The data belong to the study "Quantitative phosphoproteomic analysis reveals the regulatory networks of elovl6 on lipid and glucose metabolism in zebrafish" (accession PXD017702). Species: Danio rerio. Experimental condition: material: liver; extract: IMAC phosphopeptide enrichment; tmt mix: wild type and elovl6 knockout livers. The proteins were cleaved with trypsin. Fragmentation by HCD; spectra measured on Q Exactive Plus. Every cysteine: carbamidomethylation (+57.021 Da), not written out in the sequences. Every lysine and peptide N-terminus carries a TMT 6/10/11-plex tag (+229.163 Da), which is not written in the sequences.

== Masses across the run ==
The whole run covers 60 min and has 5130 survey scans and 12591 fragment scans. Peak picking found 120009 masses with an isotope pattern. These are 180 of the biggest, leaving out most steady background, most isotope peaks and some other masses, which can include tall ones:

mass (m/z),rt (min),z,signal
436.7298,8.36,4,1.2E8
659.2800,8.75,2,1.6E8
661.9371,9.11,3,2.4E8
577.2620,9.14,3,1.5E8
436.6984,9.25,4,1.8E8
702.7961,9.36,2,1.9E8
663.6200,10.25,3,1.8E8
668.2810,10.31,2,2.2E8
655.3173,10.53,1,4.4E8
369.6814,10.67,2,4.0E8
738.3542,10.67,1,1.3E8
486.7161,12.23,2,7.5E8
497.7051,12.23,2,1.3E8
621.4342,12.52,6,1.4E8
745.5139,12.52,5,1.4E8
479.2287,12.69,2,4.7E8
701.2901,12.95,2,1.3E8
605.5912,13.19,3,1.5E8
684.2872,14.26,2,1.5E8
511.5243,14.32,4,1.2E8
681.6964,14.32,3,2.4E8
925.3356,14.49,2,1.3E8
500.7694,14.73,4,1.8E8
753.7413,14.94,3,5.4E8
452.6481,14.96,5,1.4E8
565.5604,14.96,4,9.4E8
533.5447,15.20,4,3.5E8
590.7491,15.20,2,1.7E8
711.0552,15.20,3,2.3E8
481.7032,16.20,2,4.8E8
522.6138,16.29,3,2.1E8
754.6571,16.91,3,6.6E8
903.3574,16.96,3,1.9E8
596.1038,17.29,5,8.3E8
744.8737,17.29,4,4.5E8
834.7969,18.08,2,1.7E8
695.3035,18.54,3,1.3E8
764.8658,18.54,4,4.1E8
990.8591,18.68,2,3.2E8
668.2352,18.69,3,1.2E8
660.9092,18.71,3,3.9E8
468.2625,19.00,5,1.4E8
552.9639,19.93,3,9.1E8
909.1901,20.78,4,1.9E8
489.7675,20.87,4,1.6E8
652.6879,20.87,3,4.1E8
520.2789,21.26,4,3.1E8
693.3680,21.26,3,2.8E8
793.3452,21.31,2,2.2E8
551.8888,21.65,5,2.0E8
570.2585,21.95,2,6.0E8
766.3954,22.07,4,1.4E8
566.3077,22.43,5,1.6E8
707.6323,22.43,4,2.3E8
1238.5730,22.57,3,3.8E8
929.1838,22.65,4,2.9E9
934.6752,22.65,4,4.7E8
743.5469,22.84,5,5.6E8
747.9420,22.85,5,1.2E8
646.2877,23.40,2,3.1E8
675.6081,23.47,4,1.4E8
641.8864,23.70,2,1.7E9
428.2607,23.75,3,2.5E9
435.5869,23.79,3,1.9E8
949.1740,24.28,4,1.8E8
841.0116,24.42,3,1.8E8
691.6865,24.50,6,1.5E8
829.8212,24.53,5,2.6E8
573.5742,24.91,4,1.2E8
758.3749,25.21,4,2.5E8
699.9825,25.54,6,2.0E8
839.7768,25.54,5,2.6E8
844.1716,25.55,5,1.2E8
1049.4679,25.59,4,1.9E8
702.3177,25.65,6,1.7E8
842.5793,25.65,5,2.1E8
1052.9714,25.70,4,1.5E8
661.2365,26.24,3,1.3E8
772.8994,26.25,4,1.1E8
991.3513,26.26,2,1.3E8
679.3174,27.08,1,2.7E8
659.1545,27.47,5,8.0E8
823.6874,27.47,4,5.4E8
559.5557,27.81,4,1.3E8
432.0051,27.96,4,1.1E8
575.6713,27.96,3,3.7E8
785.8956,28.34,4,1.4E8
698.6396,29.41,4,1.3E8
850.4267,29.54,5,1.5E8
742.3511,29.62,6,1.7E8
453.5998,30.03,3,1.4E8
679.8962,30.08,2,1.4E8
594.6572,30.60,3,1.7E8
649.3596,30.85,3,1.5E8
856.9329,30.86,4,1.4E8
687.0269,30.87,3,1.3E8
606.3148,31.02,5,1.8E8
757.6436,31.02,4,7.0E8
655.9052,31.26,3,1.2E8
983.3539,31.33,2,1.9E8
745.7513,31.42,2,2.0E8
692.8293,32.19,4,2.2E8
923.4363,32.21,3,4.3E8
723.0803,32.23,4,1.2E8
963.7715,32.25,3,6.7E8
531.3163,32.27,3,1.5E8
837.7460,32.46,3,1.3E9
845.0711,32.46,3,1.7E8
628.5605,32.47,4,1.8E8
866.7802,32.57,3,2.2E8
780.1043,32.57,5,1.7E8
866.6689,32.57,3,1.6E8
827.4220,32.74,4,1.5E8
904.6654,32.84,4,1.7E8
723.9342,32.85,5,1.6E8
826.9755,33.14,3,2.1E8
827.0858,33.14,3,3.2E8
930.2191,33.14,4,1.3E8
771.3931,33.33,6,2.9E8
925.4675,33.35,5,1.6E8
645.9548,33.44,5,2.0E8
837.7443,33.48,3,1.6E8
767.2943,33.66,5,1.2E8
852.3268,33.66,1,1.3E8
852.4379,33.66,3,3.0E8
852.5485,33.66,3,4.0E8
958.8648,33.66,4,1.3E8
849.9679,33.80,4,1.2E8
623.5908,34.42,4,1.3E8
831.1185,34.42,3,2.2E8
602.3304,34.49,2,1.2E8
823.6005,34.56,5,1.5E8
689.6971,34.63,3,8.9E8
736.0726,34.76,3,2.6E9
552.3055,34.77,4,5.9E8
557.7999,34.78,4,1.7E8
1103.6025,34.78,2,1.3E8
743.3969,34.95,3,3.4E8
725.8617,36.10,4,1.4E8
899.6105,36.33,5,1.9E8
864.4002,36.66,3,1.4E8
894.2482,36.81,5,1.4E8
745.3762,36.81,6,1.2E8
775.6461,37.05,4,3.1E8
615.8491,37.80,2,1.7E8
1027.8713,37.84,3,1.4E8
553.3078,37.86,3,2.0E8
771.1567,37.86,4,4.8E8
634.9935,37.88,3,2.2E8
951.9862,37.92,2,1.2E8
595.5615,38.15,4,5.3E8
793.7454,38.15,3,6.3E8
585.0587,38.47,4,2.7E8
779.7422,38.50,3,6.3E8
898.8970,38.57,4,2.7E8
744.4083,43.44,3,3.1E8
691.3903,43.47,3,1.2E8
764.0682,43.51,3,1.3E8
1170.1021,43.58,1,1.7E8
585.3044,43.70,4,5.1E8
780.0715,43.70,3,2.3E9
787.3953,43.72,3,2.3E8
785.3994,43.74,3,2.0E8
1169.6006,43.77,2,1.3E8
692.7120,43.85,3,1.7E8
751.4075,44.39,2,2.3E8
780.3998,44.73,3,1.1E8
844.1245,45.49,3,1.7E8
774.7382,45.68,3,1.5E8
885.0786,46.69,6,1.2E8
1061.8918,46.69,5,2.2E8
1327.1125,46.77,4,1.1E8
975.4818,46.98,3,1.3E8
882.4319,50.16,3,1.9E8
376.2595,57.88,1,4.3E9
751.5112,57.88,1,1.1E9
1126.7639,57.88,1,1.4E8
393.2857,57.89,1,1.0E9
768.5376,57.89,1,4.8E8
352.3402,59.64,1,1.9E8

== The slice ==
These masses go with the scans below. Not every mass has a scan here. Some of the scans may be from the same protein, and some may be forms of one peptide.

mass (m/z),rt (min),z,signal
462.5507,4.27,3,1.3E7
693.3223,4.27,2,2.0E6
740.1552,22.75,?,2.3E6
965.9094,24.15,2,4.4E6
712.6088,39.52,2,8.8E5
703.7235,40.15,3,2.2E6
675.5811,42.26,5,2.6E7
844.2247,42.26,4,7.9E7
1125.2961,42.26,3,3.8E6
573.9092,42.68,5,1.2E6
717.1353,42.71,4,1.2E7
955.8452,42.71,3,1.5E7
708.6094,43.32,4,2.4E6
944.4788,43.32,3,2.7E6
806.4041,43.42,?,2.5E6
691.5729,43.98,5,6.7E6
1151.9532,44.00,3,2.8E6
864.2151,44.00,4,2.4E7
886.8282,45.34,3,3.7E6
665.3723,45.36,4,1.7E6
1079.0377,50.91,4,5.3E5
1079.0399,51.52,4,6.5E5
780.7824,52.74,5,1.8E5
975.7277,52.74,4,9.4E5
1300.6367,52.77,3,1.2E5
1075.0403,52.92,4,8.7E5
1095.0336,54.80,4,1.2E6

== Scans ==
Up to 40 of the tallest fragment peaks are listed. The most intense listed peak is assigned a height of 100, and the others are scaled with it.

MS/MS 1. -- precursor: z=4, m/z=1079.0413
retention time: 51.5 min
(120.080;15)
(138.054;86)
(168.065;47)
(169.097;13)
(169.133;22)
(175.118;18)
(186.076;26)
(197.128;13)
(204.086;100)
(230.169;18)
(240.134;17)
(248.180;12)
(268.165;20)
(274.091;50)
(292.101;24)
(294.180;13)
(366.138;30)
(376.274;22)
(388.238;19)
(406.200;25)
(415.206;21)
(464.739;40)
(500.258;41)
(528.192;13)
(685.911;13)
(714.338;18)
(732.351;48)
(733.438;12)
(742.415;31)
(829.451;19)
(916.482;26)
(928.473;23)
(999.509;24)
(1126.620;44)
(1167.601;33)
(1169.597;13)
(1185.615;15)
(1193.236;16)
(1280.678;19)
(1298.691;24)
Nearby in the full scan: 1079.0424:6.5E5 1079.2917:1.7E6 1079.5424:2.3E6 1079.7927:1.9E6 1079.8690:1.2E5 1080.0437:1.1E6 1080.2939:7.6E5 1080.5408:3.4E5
Annotation: y1 at 175.12 | y7 at 742.42 | y8 at 829.45 | y9 at 916.48 | y11 at 1126.62 | b2 at 388.24 | b5 at 732.35 | b7 at 928.47 | b8 at 999.51 | b10 at 1185.62 | b11 at 1298.69 | b5-18 at 714.34 | b10-18 at 1167.60 | b11-18 at 1280.68 | internal PVA at 268.17 | internal PPV at 294.18 | tag ion at 230.17
Likeliest peptide: SAPCSPVAVSIPPVYTLSSSTS[Phospho]PGITSSM[Oxidation]PLSSPSQALAR (prob. 0.30) or SAPCSPVAVSIPPVYTLSSSTSPGITSS[Phospho]M[Oxidation]PLSSPSQALAR (prob. 0.10) or SAPCSPVAVSIPPVYTLSSSTSPGITS[Phospho]SM[Oxidation]PLSSPSQALAR (prob. 0.10) or SAPCSPVAVSIPPVY[Phospho]TLSSSTSPGITSSM[Oxidation]PLSSPSQALAR (prob. 0.05)

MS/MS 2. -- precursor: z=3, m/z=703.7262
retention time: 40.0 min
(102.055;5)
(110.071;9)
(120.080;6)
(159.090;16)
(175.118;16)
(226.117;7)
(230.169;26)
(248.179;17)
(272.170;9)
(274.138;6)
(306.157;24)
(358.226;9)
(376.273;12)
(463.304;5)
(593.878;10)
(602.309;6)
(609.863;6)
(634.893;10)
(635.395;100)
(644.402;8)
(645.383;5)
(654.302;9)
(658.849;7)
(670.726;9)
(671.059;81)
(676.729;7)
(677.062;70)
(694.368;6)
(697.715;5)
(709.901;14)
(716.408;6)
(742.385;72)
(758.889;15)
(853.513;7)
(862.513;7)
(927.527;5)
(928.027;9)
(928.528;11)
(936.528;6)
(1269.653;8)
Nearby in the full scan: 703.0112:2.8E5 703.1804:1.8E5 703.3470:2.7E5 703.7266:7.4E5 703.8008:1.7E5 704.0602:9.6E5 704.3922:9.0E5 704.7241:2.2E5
Annotation: y1 at 175.12 | y2 at 306.16 | y6 at 742.39 | b1 at 358.23 | b5 at 716.41 | b7^2 at 593.88 | b8-98^2 at 635.40 | b12-98^2 at 853.51 | precursor-98^3 at 671.06 | precursor-18^3 at 697.72 | Imm-E at 102.06 | tag ion at 230.17
Likeliest peptide: QSTGLLKT[Phospho]PPLEMR (prob. 0.90)

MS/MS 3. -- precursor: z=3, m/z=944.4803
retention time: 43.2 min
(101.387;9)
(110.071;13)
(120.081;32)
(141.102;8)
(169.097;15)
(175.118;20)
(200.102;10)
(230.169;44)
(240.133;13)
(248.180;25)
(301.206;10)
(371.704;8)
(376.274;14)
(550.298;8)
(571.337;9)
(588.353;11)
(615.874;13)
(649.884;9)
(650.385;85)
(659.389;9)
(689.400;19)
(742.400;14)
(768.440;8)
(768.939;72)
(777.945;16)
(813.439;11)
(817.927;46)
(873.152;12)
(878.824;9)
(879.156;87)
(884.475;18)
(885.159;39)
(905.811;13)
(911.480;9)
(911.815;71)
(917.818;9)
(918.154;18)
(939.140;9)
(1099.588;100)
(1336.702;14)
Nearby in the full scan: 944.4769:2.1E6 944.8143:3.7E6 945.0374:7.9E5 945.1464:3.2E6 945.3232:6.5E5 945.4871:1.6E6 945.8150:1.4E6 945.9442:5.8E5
Annotation: y1 at 175.12 | y10 at 1099.59 | y10^2 at 550.30 | b1 at 301.21 | b4 at 588.35 | b5 at 689.40 | b8^2 at 615.87 | y13-98 at 1336.70 | b6-18 at 768.44 | b9-98^2 at 650.39 | b12-98^2 at 817.93 | precursor-98^3 at 911.82 | internal PA-28 at 141.10 | internal PA at 169.10 | tag ion at 230.17
Likeliest peptide: ASSLTPSKS[Phospho]PAS[Phospho]PPGLLTSQMR (prob. 0.90)

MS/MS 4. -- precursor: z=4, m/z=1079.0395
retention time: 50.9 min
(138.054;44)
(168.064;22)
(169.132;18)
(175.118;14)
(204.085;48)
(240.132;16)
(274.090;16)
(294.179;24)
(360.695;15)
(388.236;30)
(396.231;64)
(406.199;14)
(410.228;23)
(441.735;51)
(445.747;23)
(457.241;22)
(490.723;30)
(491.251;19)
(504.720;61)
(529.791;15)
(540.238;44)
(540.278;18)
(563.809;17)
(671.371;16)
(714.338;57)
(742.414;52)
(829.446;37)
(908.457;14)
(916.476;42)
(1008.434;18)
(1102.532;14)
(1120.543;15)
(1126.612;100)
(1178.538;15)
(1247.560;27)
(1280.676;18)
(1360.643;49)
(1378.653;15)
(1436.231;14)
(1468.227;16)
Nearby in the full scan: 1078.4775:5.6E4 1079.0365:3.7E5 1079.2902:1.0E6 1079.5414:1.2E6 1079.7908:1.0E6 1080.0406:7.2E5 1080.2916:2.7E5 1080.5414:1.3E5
Annotation: y1 at 175.12 | y7 at 742.41 | y8 at 829.45 | y9 at 916.48 | y11 at 1126.61 | y11^2 at 563.81 | y18^2 at 908.46 | y29^2 at 1468.23 | b2 at 388.24 | b7 at 1008.43 | b9 at 1178.54 | b11 at 1378.65 | y29-64^2 at 1436.23 | b5-98 at 714.34 | b10-18 at 1247.56 | b11-98 at 1280.68 | b11-18 at 1360.64 | internal PPV at 294.18 | internal PPVY at 457.24 | internal PPVYTL at 671.37
Likeliest peptide: SAPCS[Phospho]PVAVSIPPVYTLSSSTSPGITSSM[Oxidation]PLSSPSQALAR (prob. 0.90)

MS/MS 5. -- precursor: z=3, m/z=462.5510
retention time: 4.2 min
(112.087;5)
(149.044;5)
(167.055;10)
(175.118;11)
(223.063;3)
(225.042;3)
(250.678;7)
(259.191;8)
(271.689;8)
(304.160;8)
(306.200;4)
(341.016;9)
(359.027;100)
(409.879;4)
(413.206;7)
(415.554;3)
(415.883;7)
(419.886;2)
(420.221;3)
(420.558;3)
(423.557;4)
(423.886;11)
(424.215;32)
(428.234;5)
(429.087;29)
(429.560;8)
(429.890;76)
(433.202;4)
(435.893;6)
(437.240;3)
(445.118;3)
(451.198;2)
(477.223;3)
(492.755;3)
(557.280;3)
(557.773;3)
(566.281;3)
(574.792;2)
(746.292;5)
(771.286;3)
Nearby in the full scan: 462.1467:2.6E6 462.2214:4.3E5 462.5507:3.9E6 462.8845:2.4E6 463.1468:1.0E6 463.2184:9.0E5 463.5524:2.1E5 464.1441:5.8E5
Annotation: y1 at 175.12 | y2 at 304.16 | y3 at 433.20 | b2^2 at 271.69 | b5^2 at 477.22 | y6-98 at 746.29 | b3-98^2 at 306.20 | b5-98^2 at 428.23 | b6-98^2 at 492.76 | b7-98^2 at 557.28 | precursor-98^3 at 429.89 | Imm-R-17 at 112.09
Likeliest peptide: RRS[Phospho]EDEER (prob. 0.99)

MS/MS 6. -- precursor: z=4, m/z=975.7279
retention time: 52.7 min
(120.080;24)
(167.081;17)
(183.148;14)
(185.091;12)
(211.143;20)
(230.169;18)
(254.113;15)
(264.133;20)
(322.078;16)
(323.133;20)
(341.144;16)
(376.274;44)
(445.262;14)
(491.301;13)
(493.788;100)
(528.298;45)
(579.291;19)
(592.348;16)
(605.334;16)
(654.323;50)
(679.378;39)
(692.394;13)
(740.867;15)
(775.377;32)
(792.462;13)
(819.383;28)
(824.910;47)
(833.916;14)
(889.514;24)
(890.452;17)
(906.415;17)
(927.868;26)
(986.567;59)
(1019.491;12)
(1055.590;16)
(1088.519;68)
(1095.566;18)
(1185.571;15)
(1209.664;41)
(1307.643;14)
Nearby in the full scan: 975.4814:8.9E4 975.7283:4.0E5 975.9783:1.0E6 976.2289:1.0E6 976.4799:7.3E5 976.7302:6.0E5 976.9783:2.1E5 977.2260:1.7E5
Annotation: y1 at 376.27 | y2 at 491.30 | y3 at 592.35 | y4 at 679.38 | y5 at 792.46 | y6 at 889.51 | y6^2 at 445.26 | y7 at 986.57 | y7^2 at 493.79 | y10 at 1307.64 | y10^2 at 654.32 | b6 at 819.38 | b7 at 906.42 | b8 at 1019.49 | y8-98 at 1055.59 | y8-98^2 at 528.30 | y10-98 at 1209.66 | y10-98^2 at 605.33 | b9-98 at 1088.52 | b10-98 at 1185.57 | internal PS-18 at 167.08 | internal LP-28 at 183.15 | internal PS at 185.09 | internal LP at 211.14 | internal PGS[Phospho] at 322.08 | Imm-F at 120.08 | tag ion at 230.17
Likeliest peptide: SCPSSASIS[Phospho]PPPTSVLPLPSSSFPGS[Phospho]PPLSTDK (prob. 0.90)

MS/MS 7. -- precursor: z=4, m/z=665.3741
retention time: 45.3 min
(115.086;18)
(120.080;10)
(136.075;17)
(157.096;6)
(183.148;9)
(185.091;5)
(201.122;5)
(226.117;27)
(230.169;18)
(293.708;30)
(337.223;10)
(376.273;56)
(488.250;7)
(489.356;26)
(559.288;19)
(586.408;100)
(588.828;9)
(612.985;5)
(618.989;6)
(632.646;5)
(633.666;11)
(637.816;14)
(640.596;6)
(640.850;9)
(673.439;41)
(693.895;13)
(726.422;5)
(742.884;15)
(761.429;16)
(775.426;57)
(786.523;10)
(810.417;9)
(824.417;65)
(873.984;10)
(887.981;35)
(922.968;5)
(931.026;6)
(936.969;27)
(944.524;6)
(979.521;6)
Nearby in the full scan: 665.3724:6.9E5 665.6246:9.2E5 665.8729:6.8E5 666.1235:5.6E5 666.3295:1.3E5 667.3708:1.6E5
Annotation: y1 at 376.27 | y2 at 489.36 | y3 at 586.41 | y3^2 at 293.71 | y4 at 673.44 | y4^2 at 337.22 | y5 at 786.52 | b2 at 488.25 | b3 at 559.29 | b9^2 at 637.82 | b11^2 at 742.88 | b12^2 at 824.42 | b14^2 at 936.97 | b9-98^2 at 588.83 | b11-98^2 at 693.90 | b12-98^2 at 775.43 | b14-98^2 at 887.98 | b15-98^2 at 944.52 | internal SP-28 at 157.10 | internal SP at 185.09 | internal IS at 201.12 | internal PQ at 226.12 | internal PVRPLY at 726.42 | Imm-Y at 136.08 | tag ion at 230.17
Likeliest peptide: EEAPVS[Phospho]PVRPLYPQISPLK (prob. 0.99)

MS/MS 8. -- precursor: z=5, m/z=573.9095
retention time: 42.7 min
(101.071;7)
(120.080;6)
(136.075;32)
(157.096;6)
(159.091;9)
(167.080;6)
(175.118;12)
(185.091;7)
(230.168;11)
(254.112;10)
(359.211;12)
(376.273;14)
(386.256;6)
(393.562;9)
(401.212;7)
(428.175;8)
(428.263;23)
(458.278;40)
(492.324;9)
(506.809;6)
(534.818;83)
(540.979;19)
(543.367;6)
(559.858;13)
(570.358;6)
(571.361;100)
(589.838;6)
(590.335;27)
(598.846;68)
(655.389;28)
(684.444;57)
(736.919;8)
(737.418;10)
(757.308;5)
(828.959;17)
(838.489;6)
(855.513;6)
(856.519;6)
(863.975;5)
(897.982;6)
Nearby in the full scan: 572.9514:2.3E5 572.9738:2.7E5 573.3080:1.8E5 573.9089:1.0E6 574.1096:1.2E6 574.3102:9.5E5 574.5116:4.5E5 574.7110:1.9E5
Annotation: y1 at 175.12 | y3 at 401.21 | y5 at 855.51 | y5^2 at 428.26 | y8^2 at 534.82 | y9^2 at 598.85 | y10^2 at 655.39 | y11^2 at 736.92 | y13^2 at 828.96 | b1 at 359.21 | b2 at 458.28 | b3 at 571.36 | b4 at 684.44 | y5-17 at 838.49 | y9-18^2 at 589.84 | y9-17^2 at 590.34 | a3 at 543.37 | internal GV at 157.10 | internal PS-18 at 167.08 | internal PS at 185.09 | Imm-Q at 101.07 | Imm-Y at 136.08 | tag ion at 230.17 | y11^2 13C at 737.42
Likeliest peptide: EVLLPSSSS[Phospho]PSYLQGGVPKPER (prob. 0.55) or EVLLPSS[Phospho]SSPSYLQGGVPKPER (prob. 0.15) or EVLLPS[Phospho]SSSPSYLQGGVPKPER (prob. 0.15) or EVLLPSSS[Phospho]SPSYLQGGVPKPER (prob. 0.15)

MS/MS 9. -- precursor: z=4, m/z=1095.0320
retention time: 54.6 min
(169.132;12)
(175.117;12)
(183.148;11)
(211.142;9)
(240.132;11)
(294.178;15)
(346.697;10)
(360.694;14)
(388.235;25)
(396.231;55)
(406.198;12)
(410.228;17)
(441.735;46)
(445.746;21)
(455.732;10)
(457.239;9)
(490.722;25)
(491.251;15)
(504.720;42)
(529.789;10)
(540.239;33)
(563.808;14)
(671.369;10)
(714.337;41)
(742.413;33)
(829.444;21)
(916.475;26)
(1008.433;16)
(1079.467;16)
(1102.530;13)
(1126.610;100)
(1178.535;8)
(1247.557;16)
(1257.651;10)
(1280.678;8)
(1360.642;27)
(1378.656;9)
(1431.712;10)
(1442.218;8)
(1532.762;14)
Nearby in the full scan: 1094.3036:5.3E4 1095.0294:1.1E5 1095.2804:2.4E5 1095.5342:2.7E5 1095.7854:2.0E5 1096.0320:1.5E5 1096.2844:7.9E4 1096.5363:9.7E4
Annotation: y1 at 175.12 | y7 at 742.41 | y8 at 829.44 | y9 at 916.48 | y11 at 1126.61 | y11^2 at 563.81 | y12 at 1257.65 | y14 at 1431.71 | y15 at 1532.76 | b2 at 388.24 | b7 at 1008.43 | b8 at 1079.47 | b9 at 1178.54 | b11 at 1378.66 | b5-98 at 714.34 | b10-18 at 1247.56 | b11-98 at 1280.68 | b11-18 at 1360.64 | internal IP-28 at 183.15 | internal IP at 211.14 | internal PPV at 294.18 | internal PPVY at 457.24 | internal PPVYTL at 671.37
Likeliest peptide: SAPCS[Phospho]PVAVSIPPVYTLSSSTS[Phospho]PGITSSMPLSSPSQALAR (prob. 0.45) or SAPCS[Phospho]PVAVSIPPVYTLS[Phospho]SSTSPGITSSMPLSSPSQALAR (prob. 0.10) or SAPCS[Phospho]PVAVSIPPVYTLSSS[Phospho]TSPGITSSMPLSSPSQALAR (prob. 0.10) or SAPCS[Phospho]PVAVSIPPVYTLSS[Phospho]STSPGITSSMPLSSPSQALAR (prob. 0.10)

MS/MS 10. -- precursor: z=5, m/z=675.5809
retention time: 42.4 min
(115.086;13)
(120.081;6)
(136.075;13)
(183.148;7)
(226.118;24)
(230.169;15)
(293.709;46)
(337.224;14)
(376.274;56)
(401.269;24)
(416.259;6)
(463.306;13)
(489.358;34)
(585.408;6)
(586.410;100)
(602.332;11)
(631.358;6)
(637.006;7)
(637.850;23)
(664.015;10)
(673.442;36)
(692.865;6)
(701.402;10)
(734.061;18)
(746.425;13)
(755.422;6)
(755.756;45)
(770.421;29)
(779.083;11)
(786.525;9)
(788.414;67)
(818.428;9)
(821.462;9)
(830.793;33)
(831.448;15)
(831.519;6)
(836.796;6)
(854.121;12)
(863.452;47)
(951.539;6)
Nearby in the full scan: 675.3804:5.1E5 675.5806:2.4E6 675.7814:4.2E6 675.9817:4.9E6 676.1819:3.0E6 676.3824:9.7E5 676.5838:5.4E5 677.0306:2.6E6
Relative to scan 7, the neutral mass is about 715.40 Da heavier. The peaks in common include that scan's y1, y2, y3, y3^2, y4, y4^2 and y5.
Annotation: y1 at 376.27 | y2 at 489.36 | y3 at 586.41 | y3^2 at 293.71 | y4 at 673.44 | y4^2 at 337.22 | y5 at 786.53 | b6^2 at 602.33 | b7^2 at 637.85 | b13^3 at 664.02 | b15^3 at 734.06 | b16^3 at 788.41 | b18^3 at 863.45 | b10-98^2 at 770.42 | internal PQ at 226.12 | Imm-Y at 136.08 | tag ion at 230.17
Likeliest peptide: ETQKEEAPVS[Phospho]PVRPLYPQISPLK (prob. 0.98)

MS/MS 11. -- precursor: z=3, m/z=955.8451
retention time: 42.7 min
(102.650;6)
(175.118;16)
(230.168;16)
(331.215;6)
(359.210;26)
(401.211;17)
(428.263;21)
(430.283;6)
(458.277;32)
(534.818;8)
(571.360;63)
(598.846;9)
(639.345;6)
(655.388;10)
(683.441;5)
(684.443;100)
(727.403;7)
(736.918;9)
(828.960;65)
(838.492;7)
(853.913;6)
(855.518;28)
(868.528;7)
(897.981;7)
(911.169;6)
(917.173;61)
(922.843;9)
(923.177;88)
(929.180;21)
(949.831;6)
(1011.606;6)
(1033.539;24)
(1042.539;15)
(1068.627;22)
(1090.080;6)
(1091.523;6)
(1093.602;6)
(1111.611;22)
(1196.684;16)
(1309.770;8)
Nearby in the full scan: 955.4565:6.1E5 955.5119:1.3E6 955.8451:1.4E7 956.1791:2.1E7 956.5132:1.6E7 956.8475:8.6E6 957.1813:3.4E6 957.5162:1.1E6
Annotation: y1 at 175.12 | y3 at 401.21 | y5 at 855.52 | y5^2 at 428.26 | y7 at 1011.61 | y8 at 1068.63 | y8^2 at 534.82 | y9 at 1196.68 | y9^2 at 598.85 | y10 at 1309.77 | y10^2 at 655.39 | y11^2 at 736.92 | y13^2 at 828.96 | y18^2 at 1091.52 | b1 at 359.21 | b2 at 458.28 | b3 at 571.36 | b4 at 684.44 | b6 at 868.53 | y5-17 at 838.49 | y18-98^2 at 1042.54 | b9-98 at 1111.61 | a1 at 331.22 | a2 at 430.28 | precursor-98^3 at 923.18 | precursor-18^3 at 949.83 | tag ion at 230.17
Likeliest peptide: EVLLPSSSS[Phospho]PSYLQGGVPKPER (prob. 0.55) or EVLLPSSS[Phospho]SPSYLQGGVPKPER (prob. 0.20) or EVLLPSS[Phospho]SSPSYLQGGVPKPER (prob. 0.20)

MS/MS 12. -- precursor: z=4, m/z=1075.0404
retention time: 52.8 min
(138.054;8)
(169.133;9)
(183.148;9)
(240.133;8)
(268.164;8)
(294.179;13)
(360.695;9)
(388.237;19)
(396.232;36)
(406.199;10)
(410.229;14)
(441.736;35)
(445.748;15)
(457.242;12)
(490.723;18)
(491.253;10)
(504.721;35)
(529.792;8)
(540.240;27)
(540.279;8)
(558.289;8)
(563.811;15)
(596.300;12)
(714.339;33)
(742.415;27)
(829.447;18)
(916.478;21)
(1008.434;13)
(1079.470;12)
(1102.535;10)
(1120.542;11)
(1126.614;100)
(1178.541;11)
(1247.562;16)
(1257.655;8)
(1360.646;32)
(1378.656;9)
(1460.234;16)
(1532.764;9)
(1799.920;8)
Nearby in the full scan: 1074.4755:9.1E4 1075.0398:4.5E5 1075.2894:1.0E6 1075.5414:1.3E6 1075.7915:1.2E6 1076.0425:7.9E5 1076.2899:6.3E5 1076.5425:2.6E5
Relative to scan 4, this peptide measures about 16.00 Da lighter. Shared peaks include that scan's b7, b9, b11, y7, y8, y9, y11 and y11^2. Shifted by that mass, divided by the ion's charge: that scan's y29^2 to 1460.23.
Annotation: y7 at 742.42 | y8 at 829.45 | y9 at 916.48 | y11 at 1126.61 | y11^2 at 563.81 | y12 at 1257.66 | y15 at 1532.76 | y18 at 1799.92 | y29^2 at 1460.23 | b2 at 388.24 | b7 at 1008.43 | b8 at 1079.47 | b9 at 1178.54 | b11 at 1378.66 | b5-98 at 714.34 | b10-18 at 1247.56 | b11-18 at 1360.65 | internal PVA at 268.16 | internal PPV at 294.18 | internal PPVY at 457.24 | internal PPVYT at 558.29
Likeliest peptide: SAPCS[Phospho]PVAVSIPPVYTLSSSTSPGITSSMPLSSPSQALAR (prob. 0.90)

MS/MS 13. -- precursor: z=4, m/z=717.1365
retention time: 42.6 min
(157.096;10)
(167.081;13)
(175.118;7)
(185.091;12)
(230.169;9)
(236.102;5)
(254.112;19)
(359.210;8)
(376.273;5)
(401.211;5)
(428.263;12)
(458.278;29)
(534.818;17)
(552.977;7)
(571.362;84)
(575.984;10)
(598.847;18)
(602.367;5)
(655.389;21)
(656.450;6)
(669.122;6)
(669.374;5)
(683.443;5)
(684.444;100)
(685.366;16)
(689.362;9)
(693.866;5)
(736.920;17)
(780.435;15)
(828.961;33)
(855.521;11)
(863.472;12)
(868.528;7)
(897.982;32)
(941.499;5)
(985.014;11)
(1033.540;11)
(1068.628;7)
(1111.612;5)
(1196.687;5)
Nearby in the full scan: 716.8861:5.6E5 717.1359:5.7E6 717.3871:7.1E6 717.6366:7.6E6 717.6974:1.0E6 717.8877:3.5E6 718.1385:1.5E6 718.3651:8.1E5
Annotation: y1 at 175.12 | y3 at 401.21 | y5 at 855.52 | y5^2 at 428.26 | y8 at 1068.63 | y8^2 at 534.82 | y9 at 1196.69 | y9^2 at 598.85 | y10^2 at 655.39 | y11^2 at 736.92 | y12^2 at 780.44 | y13^2 at 828.96 | y13^3 at 552.98 | b1 at 359.21 | b2 at 458.28 | b3 at 571.36 | b4 at 684.44 | b6 at 868.53 | y14-98^2 at 863.47 | b9-98 at 1111.61 | a4 at 656.45 | internal GV at 157.10 | internal PS-18 at 167.08 | internal PS at 185.09 | tag ion at 230.17
Likeliest peptide: EVLLPSSSS[Phospho]PSYLQGGVPKPER (prob. 0.90)

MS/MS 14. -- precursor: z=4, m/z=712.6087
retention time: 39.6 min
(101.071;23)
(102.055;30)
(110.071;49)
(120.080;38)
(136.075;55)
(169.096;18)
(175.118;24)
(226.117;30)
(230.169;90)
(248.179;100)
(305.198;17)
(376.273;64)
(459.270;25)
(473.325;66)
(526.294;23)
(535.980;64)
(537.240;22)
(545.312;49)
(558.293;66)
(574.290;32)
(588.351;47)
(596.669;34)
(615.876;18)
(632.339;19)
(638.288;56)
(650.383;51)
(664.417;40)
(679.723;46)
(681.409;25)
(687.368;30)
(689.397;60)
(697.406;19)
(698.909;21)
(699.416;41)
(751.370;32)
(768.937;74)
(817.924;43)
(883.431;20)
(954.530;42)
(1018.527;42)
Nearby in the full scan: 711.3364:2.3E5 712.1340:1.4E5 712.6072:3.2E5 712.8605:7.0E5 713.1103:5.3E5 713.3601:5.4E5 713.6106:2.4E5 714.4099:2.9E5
Relative to scan 3, the neutral mass is about 15.99 Da heavier. Recurring here: that scan's b4, b5, b8^2 and y1. Shifted by that mass, divided by the ion's charge: scan 3's y10^2 to 558.29.
Annotation: y1 at 175.12 | y4 at 537.24 | y5 at 638.29 | y6 at 751.37 | y9 at 1018.53 | y10^2 at 558.29 | b4 at 588.35 | b5 at 689.40 | b8^2 at 615.88 | y5-64 at 574.29 | y6-64 at 687.37 | y9-64 at 954.53 | y10-64^2 at 526.29 | b9-98^2 at 650.38 | b10-98^2 at 698.91 | b12-98^2 at 817.92 | Imm-Q at 101.07 | tag ion at 230.17
Likeliest peptide: ASSLTPSKS[Phospho]PAS[Phospho]PPGLLTSQM[Oxidation]R (prob. 0.90) or ASSLTPS[Phospho]KSPAS[Phospho]PPGLLTSQM[Oxidation]R (prob. 0.05)

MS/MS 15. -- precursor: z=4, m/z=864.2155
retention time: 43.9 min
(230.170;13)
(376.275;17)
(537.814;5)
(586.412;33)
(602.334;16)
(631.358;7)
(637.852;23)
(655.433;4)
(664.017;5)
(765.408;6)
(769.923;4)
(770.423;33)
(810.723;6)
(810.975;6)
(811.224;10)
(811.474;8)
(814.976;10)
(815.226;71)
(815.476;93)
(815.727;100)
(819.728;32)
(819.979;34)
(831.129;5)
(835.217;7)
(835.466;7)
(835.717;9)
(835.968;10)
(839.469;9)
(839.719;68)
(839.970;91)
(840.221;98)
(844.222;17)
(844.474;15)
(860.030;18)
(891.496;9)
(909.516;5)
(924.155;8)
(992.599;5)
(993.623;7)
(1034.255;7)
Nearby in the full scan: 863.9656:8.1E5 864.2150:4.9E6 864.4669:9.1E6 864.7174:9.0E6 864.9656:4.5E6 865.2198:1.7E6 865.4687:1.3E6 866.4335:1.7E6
Relative to scan 10, the neutral mass is about 79.96 Da heavier. The peaks in common include scan 10's b6^2, b7^2, b13^3, y1 and y3.
Annotation: y1 at 376.28 | y3 at 586.41 | b5^2 at 537.81 | b6^2 at 602.33 | b7^2 at 637.85 | b13^3 at 664.02 | y4-98 at 655.43 | y7-98 at 993.62 | y13-98^2 at 860.03 | b10-98^2 at 770.42 | precursor-98^4 at 839.72 | tag ion at 230.17 | precursor-98^4 13C at 839.97 | precursor-98^4 13C2 at 840.22
Likeliest peptide: ETQKEEAPVS[Phospho]PVRPLYPQIS[Phospho]PLK (prob. 0.90)

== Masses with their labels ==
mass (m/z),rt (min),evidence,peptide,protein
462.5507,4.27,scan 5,RRS[Phospho]EDEER,scaf1
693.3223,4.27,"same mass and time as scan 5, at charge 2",RRS[Phospho]EDEER,scaf1
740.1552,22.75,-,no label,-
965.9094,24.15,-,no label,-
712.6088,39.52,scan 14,ASSLTPSKS[Phospho]PAS[Phospho]PPGLLTSQM[Oxidation]R (site uncertain),scaf1
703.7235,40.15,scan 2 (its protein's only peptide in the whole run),QSTGLLKT[Phospho]PPLEMR,scaf8 (rests on one peptide)
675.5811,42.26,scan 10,ETQKEEAPVS[Phospho]PVRPLYPQISPLK,foxk1
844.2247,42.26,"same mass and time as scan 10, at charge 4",ETQKEEAPVS[Phospho]PVRPLYPQISPLK,foxk1
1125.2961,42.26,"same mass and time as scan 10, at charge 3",ETQKEEAPVS[Phospho]PVRPLYPQISPLK,foxk1
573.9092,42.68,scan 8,EVLLPSSSS[Phospho]PSYLQGGVPKPER (site uncertain),scaf1
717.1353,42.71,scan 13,EVLLPSSSS[Phospho]PSYLQGGVPKPER,scaf1
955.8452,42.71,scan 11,EVLLPSSSS[Phospho]PSYLQGGVPKPER (site uncertain),scaf1
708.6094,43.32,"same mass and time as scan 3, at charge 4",ASSLTPSKS[Phospho]PAS[Phospho]PPGLLTSQMR,scaf1
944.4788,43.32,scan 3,ASSLTPSKS[Phospho]PAS[Phospho]PPGLLTSQMR,scaf1
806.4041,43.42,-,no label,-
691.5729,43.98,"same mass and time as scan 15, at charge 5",ETQKEEAPVS[Phospho]PVRPLYPQIS[Phospho]PLK,foxk1
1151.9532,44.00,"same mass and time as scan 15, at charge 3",ETQKEEAPVS[Phospho]PVRPLYPQIS[Phospho]PLK,foxk1
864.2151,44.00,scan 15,ETQKEEAPVS[Phospho]PVRPLYPQIS[Phospho]PLK,foxk1
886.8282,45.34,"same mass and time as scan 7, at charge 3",EEAPVS[Phospho]PVRPLYPQISPLK,foxk1
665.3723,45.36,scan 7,EEAPVS[Phospho]PVRPLYPQISPLK,foxk1
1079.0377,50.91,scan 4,SAPCS[Phospho]PVAVSIPPVYTLSSSTSPGITSSM[Oxidation]PLSSPSQALAR,foxk1
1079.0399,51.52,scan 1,SAPCSPVAVSIPPVYTLSSSTS[Phospho]PGITSSM[Oxidation]PLSSPSQALAR (only a guess),"foxk1, if the peptide is right"
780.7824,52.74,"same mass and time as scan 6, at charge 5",SCPSSASIS[Phospho]PPPTSVLPLPSSSFPGS[Phospho]PPLSTDK,scaf1
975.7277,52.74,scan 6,SCPSSASIS[Phospho]PPPTSVLPLPSSSFPGS[Phospho]PPLSTDK,scaf1
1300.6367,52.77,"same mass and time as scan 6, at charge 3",SCPSSASIS[Phospho]PPPTSVLPLPSSSFPGS[Phospho]PPLSTDK,scaf1
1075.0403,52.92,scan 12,SAPCS[Phospho]PVAVSIPPVYTLSSSTSPGITSSMPLSSPSQALAR,foxk1
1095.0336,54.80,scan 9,SAPCS[Phospho]PVAVSIPPVYTLSSSTS[Phospho]PGITSSMPLSSPSQALAR (only a guess),"foxk1, if the peptide is right"

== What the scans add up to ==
- Scans 3, 5, 6, 8, 11, 13 and 14: 4 peptides of Splicing factor, arginine/serine-rich 19 isoform X1 (scaf1, A0A8M2BBI6). These scans cover residues 437-458, 504-536, 798-805 and 1232-1253 of its 1568 residues.
- Scans 4, 7, 10, 12 and 15: 3 peptides of Forkhead box K1 (foxk1, Q7SYM1). These scans cover residues 18-57 and 157-179 of its 639 residues. Scans 1 and 9 may belong here too.